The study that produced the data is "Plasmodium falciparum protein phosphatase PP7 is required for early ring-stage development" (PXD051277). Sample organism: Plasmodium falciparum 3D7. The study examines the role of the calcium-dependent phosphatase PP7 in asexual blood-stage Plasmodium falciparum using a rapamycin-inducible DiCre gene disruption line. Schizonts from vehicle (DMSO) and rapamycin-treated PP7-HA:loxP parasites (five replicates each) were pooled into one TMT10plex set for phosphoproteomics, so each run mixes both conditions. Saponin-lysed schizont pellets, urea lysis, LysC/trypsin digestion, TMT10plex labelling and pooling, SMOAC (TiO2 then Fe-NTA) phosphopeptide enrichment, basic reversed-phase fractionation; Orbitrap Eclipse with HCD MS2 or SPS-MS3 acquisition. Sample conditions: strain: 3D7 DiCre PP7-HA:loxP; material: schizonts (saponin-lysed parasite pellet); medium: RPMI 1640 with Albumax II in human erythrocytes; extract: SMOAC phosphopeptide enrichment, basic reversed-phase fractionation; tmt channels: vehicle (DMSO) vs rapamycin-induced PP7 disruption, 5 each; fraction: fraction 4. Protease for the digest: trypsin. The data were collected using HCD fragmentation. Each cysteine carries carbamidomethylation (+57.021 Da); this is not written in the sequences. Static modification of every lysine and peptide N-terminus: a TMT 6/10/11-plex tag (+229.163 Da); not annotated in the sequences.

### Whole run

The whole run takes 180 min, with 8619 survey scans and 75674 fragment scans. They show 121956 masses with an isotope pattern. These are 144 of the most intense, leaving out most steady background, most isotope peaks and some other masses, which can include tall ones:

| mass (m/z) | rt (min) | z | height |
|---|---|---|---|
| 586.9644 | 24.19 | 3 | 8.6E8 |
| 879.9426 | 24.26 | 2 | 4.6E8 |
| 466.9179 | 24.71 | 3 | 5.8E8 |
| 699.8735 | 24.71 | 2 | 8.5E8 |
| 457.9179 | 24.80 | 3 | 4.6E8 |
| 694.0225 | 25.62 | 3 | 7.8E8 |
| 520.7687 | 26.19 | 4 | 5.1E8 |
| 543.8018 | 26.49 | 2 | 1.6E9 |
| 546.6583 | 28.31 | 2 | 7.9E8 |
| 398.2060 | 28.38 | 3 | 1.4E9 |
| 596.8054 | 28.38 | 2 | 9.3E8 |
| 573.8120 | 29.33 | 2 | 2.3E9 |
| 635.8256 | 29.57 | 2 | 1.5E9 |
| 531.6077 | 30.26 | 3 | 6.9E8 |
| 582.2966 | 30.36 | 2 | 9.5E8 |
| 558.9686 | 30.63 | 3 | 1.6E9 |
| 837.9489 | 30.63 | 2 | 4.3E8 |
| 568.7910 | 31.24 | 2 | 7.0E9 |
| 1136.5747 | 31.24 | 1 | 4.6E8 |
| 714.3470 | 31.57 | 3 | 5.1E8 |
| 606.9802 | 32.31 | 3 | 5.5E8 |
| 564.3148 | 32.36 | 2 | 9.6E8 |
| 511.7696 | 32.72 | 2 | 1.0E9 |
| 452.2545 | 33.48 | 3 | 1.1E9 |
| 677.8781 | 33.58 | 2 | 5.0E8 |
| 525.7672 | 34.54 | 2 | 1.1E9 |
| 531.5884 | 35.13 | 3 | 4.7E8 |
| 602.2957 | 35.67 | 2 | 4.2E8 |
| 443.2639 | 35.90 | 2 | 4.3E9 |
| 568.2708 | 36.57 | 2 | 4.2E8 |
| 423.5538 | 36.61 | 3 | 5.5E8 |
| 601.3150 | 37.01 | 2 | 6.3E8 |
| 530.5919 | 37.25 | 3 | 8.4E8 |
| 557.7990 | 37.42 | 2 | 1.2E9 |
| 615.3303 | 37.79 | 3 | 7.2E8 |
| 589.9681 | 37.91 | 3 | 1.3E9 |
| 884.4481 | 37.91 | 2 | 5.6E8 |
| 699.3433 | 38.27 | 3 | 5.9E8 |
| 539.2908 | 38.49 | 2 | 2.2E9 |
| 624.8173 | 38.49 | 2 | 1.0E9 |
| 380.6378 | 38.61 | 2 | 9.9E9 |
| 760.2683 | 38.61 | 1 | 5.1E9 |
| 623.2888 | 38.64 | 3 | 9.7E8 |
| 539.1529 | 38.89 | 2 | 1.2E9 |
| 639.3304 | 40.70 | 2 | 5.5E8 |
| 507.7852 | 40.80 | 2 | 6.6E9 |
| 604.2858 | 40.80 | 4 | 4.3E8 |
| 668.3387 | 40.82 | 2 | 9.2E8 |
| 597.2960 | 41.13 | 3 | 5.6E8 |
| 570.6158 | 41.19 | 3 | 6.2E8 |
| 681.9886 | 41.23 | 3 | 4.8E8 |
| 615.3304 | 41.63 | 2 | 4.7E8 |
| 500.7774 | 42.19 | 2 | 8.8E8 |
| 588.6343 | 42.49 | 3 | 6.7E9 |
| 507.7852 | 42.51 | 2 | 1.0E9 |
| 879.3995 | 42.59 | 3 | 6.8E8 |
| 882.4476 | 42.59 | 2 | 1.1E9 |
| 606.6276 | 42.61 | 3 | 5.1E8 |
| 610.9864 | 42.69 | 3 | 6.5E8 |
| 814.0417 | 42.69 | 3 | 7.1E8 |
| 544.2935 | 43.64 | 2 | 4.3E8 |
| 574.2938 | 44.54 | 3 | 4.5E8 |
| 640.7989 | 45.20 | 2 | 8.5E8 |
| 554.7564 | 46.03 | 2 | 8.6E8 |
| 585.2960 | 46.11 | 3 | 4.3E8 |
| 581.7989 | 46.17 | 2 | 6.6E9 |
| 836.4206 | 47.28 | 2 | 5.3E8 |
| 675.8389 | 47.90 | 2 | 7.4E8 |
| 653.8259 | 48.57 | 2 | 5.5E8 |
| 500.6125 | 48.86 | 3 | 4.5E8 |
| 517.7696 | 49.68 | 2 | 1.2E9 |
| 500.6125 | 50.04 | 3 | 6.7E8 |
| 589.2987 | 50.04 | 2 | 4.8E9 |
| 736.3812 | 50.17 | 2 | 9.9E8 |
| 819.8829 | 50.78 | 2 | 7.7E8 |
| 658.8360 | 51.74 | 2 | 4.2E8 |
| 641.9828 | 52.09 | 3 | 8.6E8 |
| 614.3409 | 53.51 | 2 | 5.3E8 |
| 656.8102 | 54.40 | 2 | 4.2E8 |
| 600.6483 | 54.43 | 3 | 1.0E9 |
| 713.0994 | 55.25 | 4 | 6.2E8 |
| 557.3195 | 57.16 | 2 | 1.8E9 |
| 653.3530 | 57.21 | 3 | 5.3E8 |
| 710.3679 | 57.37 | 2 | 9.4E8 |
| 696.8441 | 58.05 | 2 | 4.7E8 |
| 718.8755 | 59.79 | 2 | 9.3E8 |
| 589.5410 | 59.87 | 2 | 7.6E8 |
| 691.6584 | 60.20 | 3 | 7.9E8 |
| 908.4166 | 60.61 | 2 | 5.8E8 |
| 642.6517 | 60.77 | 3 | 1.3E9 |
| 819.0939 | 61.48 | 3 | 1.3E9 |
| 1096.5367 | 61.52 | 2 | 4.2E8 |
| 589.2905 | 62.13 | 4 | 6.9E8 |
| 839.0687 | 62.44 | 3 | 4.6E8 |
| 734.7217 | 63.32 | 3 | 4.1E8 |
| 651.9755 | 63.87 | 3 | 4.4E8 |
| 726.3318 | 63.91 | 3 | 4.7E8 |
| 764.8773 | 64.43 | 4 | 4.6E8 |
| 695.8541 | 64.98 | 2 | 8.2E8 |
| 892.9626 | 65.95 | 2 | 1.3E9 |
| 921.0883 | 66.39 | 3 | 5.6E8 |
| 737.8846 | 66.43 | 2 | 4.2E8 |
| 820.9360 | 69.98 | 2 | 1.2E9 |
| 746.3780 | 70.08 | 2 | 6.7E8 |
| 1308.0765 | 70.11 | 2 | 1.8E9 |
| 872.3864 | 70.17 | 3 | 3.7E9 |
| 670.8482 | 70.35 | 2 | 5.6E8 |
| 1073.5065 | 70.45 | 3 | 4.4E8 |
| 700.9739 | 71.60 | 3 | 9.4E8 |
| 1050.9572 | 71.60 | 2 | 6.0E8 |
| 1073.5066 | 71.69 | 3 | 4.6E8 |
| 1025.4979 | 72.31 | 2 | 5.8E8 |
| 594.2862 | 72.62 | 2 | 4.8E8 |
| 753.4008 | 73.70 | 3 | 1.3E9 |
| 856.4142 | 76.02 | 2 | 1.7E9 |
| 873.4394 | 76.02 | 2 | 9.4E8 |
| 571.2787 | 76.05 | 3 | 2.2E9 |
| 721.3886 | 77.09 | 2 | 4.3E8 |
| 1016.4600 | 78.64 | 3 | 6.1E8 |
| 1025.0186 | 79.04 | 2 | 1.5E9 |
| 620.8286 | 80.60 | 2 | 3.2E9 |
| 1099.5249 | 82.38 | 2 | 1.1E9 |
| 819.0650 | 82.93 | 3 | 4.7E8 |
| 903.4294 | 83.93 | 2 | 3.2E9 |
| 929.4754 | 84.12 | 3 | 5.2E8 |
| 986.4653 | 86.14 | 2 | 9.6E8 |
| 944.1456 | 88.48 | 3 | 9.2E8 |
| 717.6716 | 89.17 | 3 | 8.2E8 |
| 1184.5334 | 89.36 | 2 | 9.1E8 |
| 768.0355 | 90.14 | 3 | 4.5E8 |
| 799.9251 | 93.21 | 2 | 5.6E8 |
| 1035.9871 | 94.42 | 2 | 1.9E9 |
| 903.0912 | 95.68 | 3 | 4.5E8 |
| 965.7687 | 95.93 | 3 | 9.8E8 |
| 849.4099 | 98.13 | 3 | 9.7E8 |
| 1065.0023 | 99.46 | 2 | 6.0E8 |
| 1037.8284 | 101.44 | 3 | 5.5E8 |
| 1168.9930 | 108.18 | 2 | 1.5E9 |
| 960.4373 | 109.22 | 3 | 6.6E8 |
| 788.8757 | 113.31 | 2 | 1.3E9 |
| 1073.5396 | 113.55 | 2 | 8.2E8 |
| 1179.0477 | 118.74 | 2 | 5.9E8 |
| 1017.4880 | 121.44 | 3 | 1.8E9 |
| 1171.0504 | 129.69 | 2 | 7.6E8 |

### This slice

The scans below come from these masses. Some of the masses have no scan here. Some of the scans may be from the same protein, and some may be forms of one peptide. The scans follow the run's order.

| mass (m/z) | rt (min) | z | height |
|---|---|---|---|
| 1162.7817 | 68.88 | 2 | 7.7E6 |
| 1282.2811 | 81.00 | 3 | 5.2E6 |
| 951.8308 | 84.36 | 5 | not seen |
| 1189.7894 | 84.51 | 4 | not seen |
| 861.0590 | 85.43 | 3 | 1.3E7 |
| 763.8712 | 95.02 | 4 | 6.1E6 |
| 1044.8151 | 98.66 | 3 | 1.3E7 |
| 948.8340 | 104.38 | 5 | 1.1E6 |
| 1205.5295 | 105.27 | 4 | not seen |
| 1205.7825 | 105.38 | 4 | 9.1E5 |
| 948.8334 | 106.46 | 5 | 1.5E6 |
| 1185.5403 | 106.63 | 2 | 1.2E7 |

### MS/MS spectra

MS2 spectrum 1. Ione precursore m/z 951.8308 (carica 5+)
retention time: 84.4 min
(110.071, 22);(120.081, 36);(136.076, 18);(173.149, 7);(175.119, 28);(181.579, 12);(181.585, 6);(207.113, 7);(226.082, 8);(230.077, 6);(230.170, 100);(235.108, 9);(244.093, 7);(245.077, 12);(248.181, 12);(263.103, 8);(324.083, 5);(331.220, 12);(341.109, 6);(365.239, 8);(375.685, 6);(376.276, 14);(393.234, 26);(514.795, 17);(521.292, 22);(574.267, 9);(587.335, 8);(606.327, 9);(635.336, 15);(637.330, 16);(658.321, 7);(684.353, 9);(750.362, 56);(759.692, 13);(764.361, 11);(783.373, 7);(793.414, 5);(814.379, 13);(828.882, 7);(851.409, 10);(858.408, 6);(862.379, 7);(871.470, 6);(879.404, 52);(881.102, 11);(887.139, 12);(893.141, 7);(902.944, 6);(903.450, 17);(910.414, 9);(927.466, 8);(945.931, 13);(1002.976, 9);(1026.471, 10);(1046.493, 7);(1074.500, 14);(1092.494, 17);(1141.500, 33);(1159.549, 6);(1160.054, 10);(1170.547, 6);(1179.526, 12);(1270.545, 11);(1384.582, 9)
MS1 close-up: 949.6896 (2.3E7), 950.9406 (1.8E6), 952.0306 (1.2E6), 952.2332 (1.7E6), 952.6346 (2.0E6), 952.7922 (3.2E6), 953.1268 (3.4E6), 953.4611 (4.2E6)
Interpreted peaks: 175.12 y1, 331.22 y2, 658.32 y10++, 393.23 b1, 521.29 b2, 635.34 b3, 750.36 b4, 879.40 b5, 1026.47 b6, 1141.50 b7, 1270.55 b8, 1384.58 b9, 814.38 y6-NH3, 927.47 y7-NH3, 1170.55 y9-NH3, 862.38 b5-NH3, 365.24 a1, 851.41 a5, 207.11 internal AY-CO, 226.08 internal EN-H2O, 230.08 internal ND, 235.11 internal AY, 244.09 internal EN, 245.08 internal DE, 263.10 internal FD, 587.34 internal KND, 110.07 imm H, 120.08 imm F, 136.08 imm Y, 230.17 tag ion
Proposed sequence: YQNDEFDENVS[Phospho]HKNDAVGSIAYEM[Oxidation]EQNEINEQERR
Match confidence: 50%
Other contenders: YQNDEFDENVSHKNDAVGS[Phospho]IAYEM[Oxidation]EQNEINEQERR [35%]; another sequence or form [15%]
Positional isomers that this scan does not fully resolve.

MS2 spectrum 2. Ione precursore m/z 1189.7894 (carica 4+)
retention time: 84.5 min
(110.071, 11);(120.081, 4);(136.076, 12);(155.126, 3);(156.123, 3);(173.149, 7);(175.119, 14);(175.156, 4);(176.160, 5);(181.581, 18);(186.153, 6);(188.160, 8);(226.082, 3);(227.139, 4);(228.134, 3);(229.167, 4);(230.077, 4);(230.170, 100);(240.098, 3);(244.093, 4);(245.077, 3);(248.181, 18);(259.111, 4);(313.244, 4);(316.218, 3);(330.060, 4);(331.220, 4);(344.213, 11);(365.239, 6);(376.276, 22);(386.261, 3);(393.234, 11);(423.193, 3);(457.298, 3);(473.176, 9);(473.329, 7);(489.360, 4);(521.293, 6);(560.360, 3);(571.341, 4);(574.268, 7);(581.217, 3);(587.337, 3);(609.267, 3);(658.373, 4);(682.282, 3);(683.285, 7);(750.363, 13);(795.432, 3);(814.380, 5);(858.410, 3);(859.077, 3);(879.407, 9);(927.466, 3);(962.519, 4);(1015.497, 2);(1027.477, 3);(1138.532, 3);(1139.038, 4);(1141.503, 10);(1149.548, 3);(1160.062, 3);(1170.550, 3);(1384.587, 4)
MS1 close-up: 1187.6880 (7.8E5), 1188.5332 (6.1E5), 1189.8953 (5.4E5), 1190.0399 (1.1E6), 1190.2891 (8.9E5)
Interpreted peaks: 175.12 y1, 331.22 y2, 393.23 b1, 521.29 b2, 750.36 b4, 879.41 b5, 1141.50 b7, 1384.59 b9, 814.38 y6-NH3, 927.47 y7-NH3, 1170.55 y9-NH3, 1138.53 b15-H3PO4++, 365.24 a1, 228.13 internal AVG, 587.34 internal KND, 658.37 internal KNDA, 110.07 imm H, 120.08 imm F, 136.08 imm Y, 230.17 tag ion, 1139.04 b15-H3PO4++ M+1
Proposed sequence: YQNDEFDENVS[Phospho]HKNDAVGSIAYEM[Oxidation]EQNEINEQERR with an M+1 precursor
Match confidence: 60%
Other contenders: YQNDEFDENVSHKNDAVGS[Phospho]IAYEM[Oxidation]EQNEINEQERR with an M+1 precursor [20%]; YQNDEFDENVSHKNDAVGSIAY[Phospho]EM[Oxidation]EQNEINEQERR with an M+1 precursor [10%]
Positional isomers that this scan does not fully resolve.

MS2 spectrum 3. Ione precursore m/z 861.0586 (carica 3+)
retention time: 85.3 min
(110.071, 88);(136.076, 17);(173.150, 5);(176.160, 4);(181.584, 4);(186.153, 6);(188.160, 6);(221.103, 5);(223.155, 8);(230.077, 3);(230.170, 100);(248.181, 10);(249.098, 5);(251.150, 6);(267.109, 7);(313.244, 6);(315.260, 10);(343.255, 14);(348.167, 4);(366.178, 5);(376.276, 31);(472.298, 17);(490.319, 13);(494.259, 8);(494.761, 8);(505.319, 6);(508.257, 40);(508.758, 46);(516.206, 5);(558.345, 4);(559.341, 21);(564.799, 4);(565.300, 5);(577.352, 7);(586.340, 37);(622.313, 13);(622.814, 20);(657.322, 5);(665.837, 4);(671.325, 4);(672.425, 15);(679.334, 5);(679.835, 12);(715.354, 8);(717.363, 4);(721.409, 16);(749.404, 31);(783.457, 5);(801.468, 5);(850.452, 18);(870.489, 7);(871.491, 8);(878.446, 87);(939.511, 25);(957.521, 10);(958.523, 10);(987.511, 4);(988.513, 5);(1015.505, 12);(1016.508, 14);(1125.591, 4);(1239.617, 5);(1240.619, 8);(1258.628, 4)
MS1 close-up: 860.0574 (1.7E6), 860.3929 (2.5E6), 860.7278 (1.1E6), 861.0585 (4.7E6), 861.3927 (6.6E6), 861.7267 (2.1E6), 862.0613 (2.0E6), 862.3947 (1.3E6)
Interpreted peaks: 376.28 y1, 490.32 y2, 657.32 y3, 343.26 b1, 472.30 b2, 586.34 b3, 749.40 b4, 878.45 b5, 1015.51 b6, 508.26 b6++, 564.80 b7++, 622.31 b8++, 679.33 b9++, 559.34 y3-H3PO4, 672.43 y4-H3PO4, 801.47 y5-H3PO4, 315.26 a1, 558.35 a3, 721.41 a4, 850.45 a5, 987.51 a6, 223.16 internal HI-CO, 230.08 internal DN, 249.10 internal EH-H2O, 251.15 internal HI, 267.11 internal EH, 366.18 internal HID, 110.07 imm H, 136.08 imm Y, 230.17 tag ion, 508.76 b6++ M+1, 565.30 b7++ M+1, 1016.51 b6 M+1
Proposed sequence: IENYEHIDNAS[Phospho]SEIS[Phospho]NK
Match confidence: 50%
Other contenders: IENYEHIDNASS[Phospho]EIS[Phospho]NK [45%]
Positional isomers that this scan does not fully resolve.

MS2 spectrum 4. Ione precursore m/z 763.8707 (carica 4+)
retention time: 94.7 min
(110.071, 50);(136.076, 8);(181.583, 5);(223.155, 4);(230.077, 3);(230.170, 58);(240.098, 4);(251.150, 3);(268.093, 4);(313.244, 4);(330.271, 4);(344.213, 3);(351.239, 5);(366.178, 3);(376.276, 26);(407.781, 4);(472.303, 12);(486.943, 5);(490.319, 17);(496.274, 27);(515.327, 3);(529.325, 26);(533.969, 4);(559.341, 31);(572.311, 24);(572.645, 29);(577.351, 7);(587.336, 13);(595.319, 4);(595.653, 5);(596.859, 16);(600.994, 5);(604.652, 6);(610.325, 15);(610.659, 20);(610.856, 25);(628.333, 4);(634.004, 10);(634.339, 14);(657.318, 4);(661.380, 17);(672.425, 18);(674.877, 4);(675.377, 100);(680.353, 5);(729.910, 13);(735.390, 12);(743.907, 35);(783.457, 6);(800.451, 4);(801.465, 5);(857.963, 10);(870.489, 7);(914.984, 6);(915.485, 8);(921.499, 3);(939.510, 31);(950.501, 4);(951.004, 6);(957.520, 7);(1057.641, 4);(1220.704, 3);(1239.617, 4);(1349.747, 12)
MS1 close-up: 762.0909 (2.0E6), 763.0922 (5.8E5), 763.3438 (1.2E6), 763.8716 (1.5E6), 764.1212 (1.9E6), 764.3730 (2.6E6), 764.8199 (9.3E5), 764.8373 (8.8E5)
Interpreted peaks: 376.28 y1, 490.32 y2, 657.32 y3, 344.21 b1, 351.24 b2++, 407.78 b3++, 472.30 b4++, 1057.64 b5, 529.33 b5++, 1220.70 b6, 610.86 b6++, 1349.75 b7, 675.38 b7++, 743.91 b8++, 496.27 b8+++, 800.45 b9++, 533.97 b9+++, 857.96 b10++, 572.31 b10+++, 914.98 b11++, 610.33 b11+++, 950.50 b12++, 634.00 b12+++, 559.34 y3-H3PO4, 672.43 y4-H3PO4, 801.47 y5-H3PO4, 735.39 b8-NH3++, 223.16 internal HI-CO, 230.08 internal DN, 251.15 internal HI, 366.18 internal HID, 110.07 imm H, 136.08 imm Y, 230.17 tag ion, 572.65 b10+++ M+1, 610.66 b11+++ M+1, 634.34 b12+++ M+1, 915.49 b11++ M+1, 951.00 b12++ M+1
Proposed sequence: NKIENYEHIDNASS[Phospho]EIS[Phospho]NK
Match confidence: 50%
Other contenders: NKIENYEHIDNAS[Phospho]SEIS[Phospho]NK [50%]
Positional isomers that this scan does not fully resolve.

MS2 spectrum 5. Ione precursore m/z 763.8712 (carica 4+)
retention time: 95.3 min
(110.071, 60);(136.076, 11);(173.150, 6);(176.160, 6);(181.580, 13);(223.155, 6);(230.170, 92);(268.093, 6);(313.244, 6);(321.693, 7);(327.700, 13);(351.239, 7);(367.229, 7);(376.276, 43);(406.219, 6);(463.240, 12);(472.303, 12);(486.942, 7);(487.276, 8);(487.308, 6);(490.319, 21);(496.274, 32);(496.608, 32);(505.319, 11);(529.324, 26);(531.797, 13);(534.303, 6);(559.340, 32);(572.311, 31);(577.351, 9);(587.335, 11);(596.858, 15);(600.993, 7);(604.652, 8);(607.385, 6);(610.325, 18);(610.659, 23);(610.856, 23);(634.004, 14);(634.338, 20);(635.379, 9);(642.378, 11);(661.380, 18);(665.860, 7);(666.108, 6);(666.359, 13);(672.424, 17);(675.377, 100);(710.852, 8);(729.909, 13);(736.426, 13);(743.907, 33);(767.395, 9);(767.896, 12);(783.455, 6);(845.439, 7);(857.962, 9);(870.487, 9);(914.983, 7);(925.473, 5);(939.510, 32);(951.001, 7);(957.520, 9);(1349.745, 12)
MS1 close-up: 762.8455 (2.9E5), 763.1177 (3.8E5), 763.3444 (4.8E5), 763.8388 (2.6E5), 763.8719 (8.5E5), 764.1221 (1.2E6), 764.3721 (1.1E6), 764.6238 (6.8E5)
Interpreted peaks: 376.28 y1, 490.32 y2, 351.24 b2++, 472.30 b4++, 529.32 b5++, 610.86 b6++, 1349.75 b7, 675.38 b7++, 743.91 b8++, 496.27 b8+++, 857.96 b10++, 572.31 b10+++, 914.98 b11++, 610.33 b11+++, 634.00 b12+++, 559.34 y3-H3PO4, 672.42 y4-H3PO4, 110.07 imm H, 136.08 imm Y, 230.17 tag ion, 496.61 b8+++ M+1, 610.66 b11+++ M+1, 634.34 b12+++ M+1
Proposed sequence: NKIENYEHIDNAS[Phospho]SEIS[Phospho]NK
Match confidence: 45%
Other contenders: NKIENYEHIDNASS[Phospho]EIS[Phospho]NK [45%]; NKIENYEHIDNAS[Phospho]S[Phospho]EISNK [5%]
Positional isomers that this scan does not fully resolve.

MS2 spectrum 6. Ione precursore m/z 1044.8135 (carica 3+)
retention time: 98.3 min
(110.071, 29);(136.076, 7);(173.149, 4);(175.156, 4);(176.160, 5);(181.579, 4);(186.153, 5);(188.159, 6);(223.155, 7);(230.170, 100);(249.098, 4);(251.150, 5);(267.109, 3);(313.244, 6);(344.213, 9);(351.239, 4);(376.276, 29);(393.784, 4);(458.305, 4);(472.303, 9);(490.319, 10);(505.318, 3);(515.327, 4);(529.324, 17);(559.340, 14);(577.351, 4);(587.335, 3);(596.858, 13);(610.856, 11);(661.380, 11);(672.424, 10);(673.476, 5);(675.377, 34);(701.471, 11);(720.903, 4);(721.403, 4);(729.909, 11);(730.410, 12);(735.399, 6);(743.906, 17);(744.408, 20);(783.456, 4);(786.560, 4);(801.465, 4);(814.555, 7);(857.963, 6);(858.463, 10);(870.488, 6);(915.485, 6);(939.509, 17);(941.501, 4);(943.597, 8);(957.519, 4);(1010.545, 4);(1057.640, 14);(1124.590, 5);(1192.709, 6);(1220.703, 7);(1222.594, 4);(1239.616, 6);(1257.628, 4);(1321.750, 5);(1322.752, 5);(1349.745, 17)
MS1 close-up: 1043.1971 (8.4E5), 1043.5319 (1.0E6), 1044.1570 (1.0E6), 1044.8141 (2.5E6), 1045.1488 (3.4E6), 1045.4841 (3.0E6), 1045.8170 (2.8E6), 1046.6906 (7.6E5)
Interpreted peaks: 376.28 y1, 490.32 y2, 344.21 b1, 701.47 b2, 351.24 b2++, 814.56 b3, 943.60 b4, 472.30 b4++, 1057.64 b5, 529.32 b5++, 1220.70 b6, 610.86 b6++, 1349.75 b7, 675.38 b7++, 743.91 b8++, 857.96 b10++, 559.34 y3-H3PO4, 672.42 y4-H3PO4, 801.47 y5-H3PO4, 735.40 b8-NH3++, 941.50 b12-H2O++, 673.48 a2, 786.56 a3, 1192.71 a6, 1321.75 a7, 223.16 internal HI-CO, 249.10 internal EH-H2O, 251.15 internal HI, 267.11 internal EH, 110.07 imm H, 136.08 imm Y, 230.17 tag ion, 744.41 b8++ M+1, 858.46 b10++ M+1, 1322.75 a7 M+1
Proposed sequence: NKIENYEHIDNAS[Phospho]S[Phospho]EIS[Phospho]NK
Match confidence: 85%
Other contenders: another sequence or form [15%]

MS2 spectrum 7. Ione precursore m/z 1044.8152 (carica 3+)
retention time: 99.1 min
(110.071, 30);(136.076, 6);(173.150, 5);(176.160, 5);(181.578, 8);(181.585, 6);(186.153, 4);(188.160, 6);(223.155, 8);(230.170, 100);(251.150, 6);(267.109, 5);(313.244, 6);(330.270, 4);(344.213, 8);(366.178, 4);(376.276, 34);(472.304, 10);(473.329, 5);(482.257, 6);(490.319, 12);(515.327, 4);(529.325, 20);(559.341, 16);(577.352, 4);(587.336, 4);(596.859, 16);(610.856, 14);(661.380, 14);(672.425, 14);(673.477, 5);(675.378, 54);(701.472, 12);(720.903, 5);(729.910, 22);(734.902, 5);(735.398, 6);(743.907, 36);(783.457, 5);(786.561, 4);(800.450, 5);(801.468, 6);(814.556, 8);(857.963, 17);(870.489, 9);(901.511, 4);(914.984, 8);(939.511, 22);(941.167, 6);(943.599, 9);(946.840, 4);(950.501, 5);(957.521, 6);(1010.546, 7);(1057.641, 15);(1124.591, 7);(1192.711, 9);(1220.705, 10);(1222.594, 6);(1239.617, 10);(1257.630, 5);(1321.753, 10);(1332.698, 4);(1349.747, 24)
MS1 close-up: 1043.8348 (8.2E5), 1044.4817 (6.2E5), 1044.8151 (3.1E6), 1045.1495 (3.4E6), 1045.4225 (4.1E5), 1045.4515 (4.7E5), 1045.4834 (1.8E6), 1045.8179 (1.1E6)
The same precursor as scan 6. Recurring here: scan 6's b6, b6++, b7, b7++, b8++, b10++, y1 and y2.
Interpreted peaks: 376.28 y1, 490.32 y2, 344.21 b1, 701.47 b2, 814.56 b3, 943.60 b4, 472.30 b4++, 1057.64 b5, 529.33 b5++, 1220.71 b6, 610.86 b6++, 1349.75 b7, 675.38 b7++, 743.91 b8++, 800.45 b9++, 857.96 b10++, 914.98 b11++, 950.50 b12++, 559.34 y3-H3PO4, 672.43 y4-H3PO4, 801.47 y5-H3PO4, 734.90 b8-H2O++, 735.40 b8-NH3++, 673.48 a2, 786.56 a3, 1192.71 a6, 1321.75 a7, 223.16 internal HI-CO, 251.15 internal HI, 267.11 internal EH, 366.18 internal HID, 110.07 imm H, 136.08 imm Y, 230.17 tag ion
Proposed sequence: NKIENYEHIDNAS[Phospho]S[Phospho]EIS[Phospho]NK
Match confidence: 99%
Other contenders: none in contention

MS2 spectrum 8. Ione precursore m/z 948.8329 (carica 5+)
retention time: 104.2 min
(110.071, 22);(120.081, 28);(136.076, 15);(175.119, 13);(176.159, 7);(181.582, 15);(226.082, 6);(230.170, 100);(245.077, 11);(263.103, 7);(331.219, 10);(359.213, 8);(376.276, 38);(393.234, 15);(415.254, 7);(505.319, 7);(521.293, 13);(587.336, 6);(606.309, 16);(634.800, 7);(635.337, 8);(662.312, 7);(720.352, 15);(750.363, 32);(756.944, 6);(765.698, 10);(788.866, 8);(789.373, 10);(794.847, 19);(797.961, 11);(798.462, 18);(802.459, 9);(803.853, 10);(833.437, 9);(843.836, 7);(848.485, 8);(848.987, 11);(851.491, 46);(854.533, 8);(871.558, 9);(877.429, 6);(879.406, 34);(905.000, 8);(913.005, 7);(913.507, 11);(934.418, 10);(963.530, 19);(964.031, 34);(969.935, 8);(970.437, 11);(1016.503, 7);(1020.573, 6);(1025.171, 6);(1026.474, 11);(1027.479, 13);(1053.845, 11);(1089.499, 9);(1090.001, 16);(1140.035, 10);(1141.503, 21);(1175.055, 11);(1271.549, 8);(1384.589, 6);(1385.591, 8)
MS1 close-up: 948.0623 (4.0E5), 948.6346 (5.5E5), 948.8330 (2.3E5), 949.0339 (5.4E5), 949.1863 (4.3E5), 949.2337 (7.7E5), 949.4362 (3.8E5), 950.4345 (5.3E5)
Interpreted peaks: 175.12 y1, 331.22 y2, 934.42 y14++, 969.94 y15++, 393.23 b1, 521.29 b2, 635.34 b3, 750.36 b4, 879.41 b5, 1026.47 b6, 1141.50 b7, 1384.59 b9, 1089.50 y18-H3PO4++, 587.34 internal KND, 110.07 imm H, 120.08 imm F, 136.08 imm Y, 230.17 tag ion, 970.44 y15++ M+1, 1027.48 b6 M+1, 1090.00 y18-H3PO4++ M+1, 1385.59 b9 M+1
Proposed sequence: YQNDEFDENVSHKNDAVGS[Phospho]IAYEMEQNEINEQERR with an M+1 precursor
Match confidence: 65%
Other contenders: YQNDEFDENVS[Phospho]HKNDAVGSIAYEMEQNEINEQERR with an M+1 precursor [20%]; another sequence or form [15%]
Positional isomers that this scan does not fully resolve.

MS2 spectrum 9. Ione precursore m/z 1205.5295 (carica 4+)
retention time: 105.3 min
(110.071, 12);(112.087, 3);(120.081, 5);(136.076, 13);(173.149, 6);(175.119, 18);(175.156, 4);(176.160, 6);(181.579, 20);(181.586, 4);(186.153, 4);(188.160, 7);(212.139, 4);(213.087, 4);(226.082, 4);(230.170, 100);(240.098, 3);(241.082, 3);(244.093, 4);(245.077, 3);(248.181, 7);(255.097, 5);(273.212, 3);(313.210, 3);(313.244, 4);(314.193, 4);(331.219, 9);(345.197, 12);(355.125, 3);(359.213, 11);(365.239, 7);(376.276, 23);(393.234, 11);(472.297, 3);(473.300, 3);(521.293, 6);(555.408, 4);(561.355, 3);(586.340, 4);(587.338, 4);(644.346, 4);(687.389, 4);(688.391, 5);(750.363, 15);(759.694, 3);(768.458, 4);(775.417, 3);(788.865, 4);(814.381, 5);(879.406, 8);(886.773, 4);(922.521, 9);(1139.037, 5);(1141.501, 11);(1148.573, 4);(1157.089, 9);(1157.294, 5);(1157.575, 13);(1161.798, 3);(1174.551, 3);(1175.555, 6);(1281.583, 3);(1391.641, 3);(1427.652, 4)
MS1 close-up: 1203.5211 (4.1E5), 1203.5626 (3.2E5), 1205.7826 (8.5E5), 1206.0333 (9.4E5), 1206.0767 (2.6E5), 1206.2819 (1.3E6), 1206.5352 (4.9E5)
Interpreted peaks: 175.12 y1, 331.22 y2, 393.23 b1, 521.29 b2, 750.36 b4, 879.41 b5, 1141.50 b7, 313.21 y2-H2O, 314.19 y2-NH3, 814.38 y6-NH3, 1427.65 y11-NH3, 1139.04 y19-H3PO4++, 1174.55 y20-H3PO4++, 365.24 a1, 587.34 internal KND, 110.07 imm H, 112.09 imm R-NH3, 120.08 imm F, 136.08 imm Y, 230.17 tag ion
Proposed sequence: YQNDEFDENVS[Phospho]HKNDAVGS[Phospho]IAYEMEQNEINEQERR
Match confidence: 65%
Other contenders: YQNDEFDENVS[Phospho]HKNDAVGSIAY[Phospho]EMEQNEINEQERR [10%]; YQNDEFDENVSHKNDAVGS[Phospho]IAY[Phospho]EMEQNEINEQERR [10%]
Positional isomers that this scan does not fully resolve.

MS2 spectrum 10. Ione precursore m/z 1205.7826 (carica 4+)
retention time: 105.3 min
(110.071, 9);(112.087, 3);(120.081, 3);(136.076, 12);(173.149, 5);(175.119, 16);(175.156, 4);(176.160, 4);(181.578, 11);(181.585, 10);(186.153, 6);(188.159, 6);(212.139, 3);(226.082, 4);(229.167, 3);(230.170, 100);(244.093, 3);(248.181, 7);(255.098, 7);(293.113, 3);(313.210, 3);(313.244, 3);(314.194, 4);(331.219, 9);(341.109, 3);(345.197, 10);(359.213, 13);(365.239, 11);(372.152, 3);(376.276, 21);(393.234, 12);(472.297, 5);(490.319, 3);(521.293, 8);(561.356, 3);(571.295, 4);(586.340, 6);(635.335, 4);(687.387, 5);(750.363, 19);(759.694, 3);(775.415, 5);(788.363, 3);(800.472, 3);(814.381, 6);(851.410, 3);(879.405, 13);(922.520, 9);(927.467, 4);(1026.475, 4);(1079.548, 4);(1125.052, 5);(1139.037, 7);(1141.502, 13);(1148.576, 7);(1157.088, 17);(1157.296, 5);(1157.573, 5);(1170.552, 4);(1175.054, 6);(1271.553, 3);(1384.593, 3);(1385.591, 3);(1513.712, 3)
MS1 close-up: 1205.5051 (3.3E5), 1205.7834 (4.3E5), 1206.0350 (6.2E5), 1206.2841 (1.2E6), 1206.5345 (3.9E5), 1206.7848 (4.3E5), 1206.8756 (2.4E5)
Interpreted peaks: 175.12 y1, 331.22 y2, 788.36 y12++, 393.23 b1, 521.29 b2, 635.34 b3, 750.36 b4, 879.41 b5, 1026.48 b6, 1141.50 b7, 1384.59 b9, 313.21 y2-H2O, 314.19 y2-NH3, 571.30 y4-NH3, 814.38 y6-NH3, 927.47 y7-NH3, 1170.55 y9-NH3, 1139.04 y19-H3PO4++, 365.24 a1, 851.41 a5, 372.15 internal EQN, 110.07 imm H, 112.09 imm R-NH3, 120.08 imm F, 136.08 imm Y, 230.17 tag ion, 1385.59 b9 M+1
Proposed sequence: YQNDEFDENVS[Phospho]HKNDAVGS[Phospho]IAYEMEQNEINEQERR with an M+1 precursor
Match confidence: 65%
Other contenders: YQNDEFDENVS[Phospho]HKNDAVGSIAY[Phospho]EMEQNEINEQERR with an M+1 precursor [10%]; YQNDEFDENVSHKNDAVGS[Phospho]IAY[Phospho]EMEQNEINEQERR with an M+1 precursor [10%]; another sequence or form [15%]
Positional isomers that this scan does not fully resolve.

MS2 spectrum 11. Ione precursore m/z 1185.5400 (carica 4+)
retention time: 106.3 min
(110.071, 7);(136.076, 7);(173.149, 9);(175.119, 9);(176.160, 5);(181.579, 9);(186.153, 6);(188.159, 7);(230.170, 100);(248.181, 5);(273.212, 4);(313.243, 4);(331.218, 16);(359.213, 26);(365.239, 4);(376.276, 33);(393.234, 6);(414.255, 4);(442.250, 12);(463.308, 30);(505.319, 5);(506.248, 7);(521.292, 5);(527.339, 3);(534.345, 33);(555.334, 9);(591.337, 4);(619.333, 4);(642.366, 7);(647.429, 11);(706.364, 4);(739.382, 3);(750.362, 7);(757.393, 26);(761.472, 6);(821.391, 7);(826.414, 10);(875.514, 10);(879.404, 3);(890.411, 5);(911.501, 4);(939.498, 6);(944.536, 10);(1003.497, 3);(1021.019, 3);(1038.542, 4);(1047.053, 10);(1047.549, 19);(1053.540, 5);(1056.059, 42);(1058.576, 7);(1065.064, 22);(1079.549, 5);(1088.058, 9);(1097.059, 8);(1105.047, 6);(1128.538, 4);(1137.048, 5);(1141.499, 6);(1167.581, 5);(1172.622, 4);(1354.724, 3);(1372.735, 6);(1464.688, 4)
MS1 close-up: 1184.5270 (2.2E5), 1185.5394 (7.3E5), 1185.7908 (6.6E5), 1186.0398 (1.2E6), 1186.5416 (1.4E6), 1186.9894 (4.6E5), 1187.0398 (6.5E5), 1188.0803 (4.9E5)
Interpreted peaks: 175.12 y1, 331.22 y2, 393.23 b1, 521.29 b2, 750.36 b4, 879.40 b5, 1141.50 b7, 442.25 y3-H2O, 365.24 a1, 110.07 imm H, 136.08 imm Y, 230.17 tag ion
Proposed sequence: YQNDEFDENVSHKNDAVGSIAY[Phospho]EMEQNEINEQERR
Match confidence: 25%
Other contenders: YQNDEFDENVS[Phospho]HKNDAVGSIAYEMEQNEINEQERR [20%]; YQNDEFDENVSHKNDAVGS[Phospho]IAYEMEQNEINEQERR [15%]; another sequence or form [40%]
Positional isomers that this scan does not fully resolve.

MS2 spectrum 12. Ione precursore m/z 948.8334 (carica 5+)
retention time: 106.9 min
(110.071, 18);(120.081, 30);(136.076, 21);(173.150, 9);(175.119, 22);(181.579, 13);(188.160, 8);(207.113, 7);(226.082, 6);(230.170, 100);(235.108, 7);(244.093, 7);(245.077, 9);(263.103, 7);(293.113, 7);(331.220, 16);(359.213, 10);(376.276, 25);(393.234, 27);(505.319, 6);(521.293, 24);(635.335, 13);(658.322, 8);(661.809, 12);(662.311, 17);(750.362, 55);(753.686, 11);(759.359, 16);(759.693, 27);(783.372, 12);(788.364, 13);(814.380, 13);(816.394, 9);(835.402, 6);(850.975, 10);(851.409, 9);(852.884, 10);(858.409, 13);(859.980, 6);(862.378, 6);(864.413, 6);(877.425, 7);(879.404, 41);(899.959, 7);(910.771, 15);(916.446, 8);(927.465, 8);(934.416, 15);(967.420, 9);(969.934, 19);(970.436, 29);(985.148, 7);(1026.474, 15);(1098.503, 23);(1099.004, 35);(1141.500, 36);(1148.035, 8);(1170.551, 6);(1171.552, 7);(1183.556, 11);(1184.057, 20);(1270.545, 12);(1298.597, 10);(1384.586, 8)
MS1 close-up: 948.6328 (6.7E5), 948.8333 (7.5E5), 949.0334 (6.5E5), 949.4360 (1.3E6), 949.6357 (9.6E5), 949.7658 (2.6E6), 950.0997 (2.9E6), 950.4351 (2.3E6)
Interpreted peaks: 175.12 y1, 331.22 y2, 658.32 y10++, 788.36 y12++, 852.88 y13++, 934.42 y14++, 969.93 y15++, 1098.50 y18++, 1148.04 y19++, 1183.56 y20++, 393.23 b1, 521.29 b2, 635.34 b3, 750.36 b4, 879.40 b5, 1026.47 b6, 1141.50 b7, 1270.55 b8, 1384.59 b9, 814.38 y6-NH3, 927.47 y7-NH3, 1170.55 y9-NH3, 1298.60 y10-NH3, 862.38 b5-NH3, 851.41 a5, 207.11 internal AY-CO, 226.08 internal EN-H2O, 235.11 internal AY, 244.09 internal EN, 245.08 internal DE, 263.10 internal FD, 293.11 internal YE, 110.07 imm H, 120.08 imm F, 136.08 imm Y, 230.17 tag ion, 970.44 y15++ M+1, 1099.00 y18++ M+1, 1171.55 y9-NH3 M+1, 1184.06 y20++ M+1
Proposed sequence: YQNDEFDENVS[Phospho]HKNDAVGSIAYEMEQNEINEQERR with an M+1 precursor
Match confidence: 98%
Other contenders: none in contention

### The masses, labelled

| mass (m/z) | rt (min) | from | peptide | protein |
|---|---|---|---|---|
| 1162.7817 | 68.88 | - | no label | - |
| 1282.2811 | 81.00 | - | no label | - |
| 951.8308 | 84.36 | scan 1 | YQNDEFDENVS[Phospho]HKNDAVGSIAYEM[Oxidation]EQNEINEQERR (site uncertain) | Zinc finger protein, putative (O77322) |
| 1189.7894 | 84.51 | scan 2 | YQNDEFDENVS[Phospho]HKNDAVGSIAYEM[Oxidation]EQNEINEQERR with an M+1 precursor (site uncertain) | Zinc finger protein, putative (O77322) |
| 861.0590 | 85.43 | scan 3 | IENYEHIDNAS[Phospho]SEIS[Phospho]NK (site uncertain) | Zinc finger protein, putative (O77322) |
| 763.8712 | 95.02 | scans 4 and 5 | NKIENYEHIDNASS[Phospho]EIS[Phospho]NK (site uncertain) | Zinc finger protein, putative (O77322) |
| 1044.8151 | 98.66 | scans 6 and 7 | NKIENYEHIDNAS[Phospho]S[Phospho]EIS[Phospho]NK | Zinc finger protein, putative (O77322) |
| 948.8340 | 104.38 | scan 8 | YQNDEFDENVSHKNDAVGS[Phospho]IAYEMEQNEINEQERR with an M+1 precursor (site uncertain) | Zinc finger protein, putative (O77322) |
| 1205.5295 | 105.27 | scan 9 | YQNDEFDENVS[Phospho]HKNDAVGS[Phospho]IAYEMEQNEINEQERR (site uncertain) | Zinc finger protein, putative (O77322) |
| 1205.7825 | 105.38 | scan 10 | YQNDEFDENVS[Phospho]HKNDAVGS[Phospho]IAYEMEQNEINEQERR with an M+1 precursor (site uncertain) | Zinc finger protein, putative (O77322) |
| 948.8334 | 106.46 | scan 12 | YQNDEFDENVS[Phospho]HKNDAVGSIAYEMEQNEINEQERR with an M+1 precursor | Zinc finger protein, putative (O77322) |
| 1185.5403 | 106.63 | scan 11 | YQNDEFDENVSHKNDAVGSIAY[Phospho]EMEQNEINEQERR (only a guess) | Zinc finger protein, putative (O77322), if the peptide is right |

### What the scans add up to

- Scans 1, 2, 3, 4, 5, 6, 7, 8, 9, 10 and 12: 3 peptides of Zinc finger protein, putative (PF3D7_0308100, O77322). These scans cover residues 720-754 and 768-786 of its 1711 residues. Scan 11 may belong here too.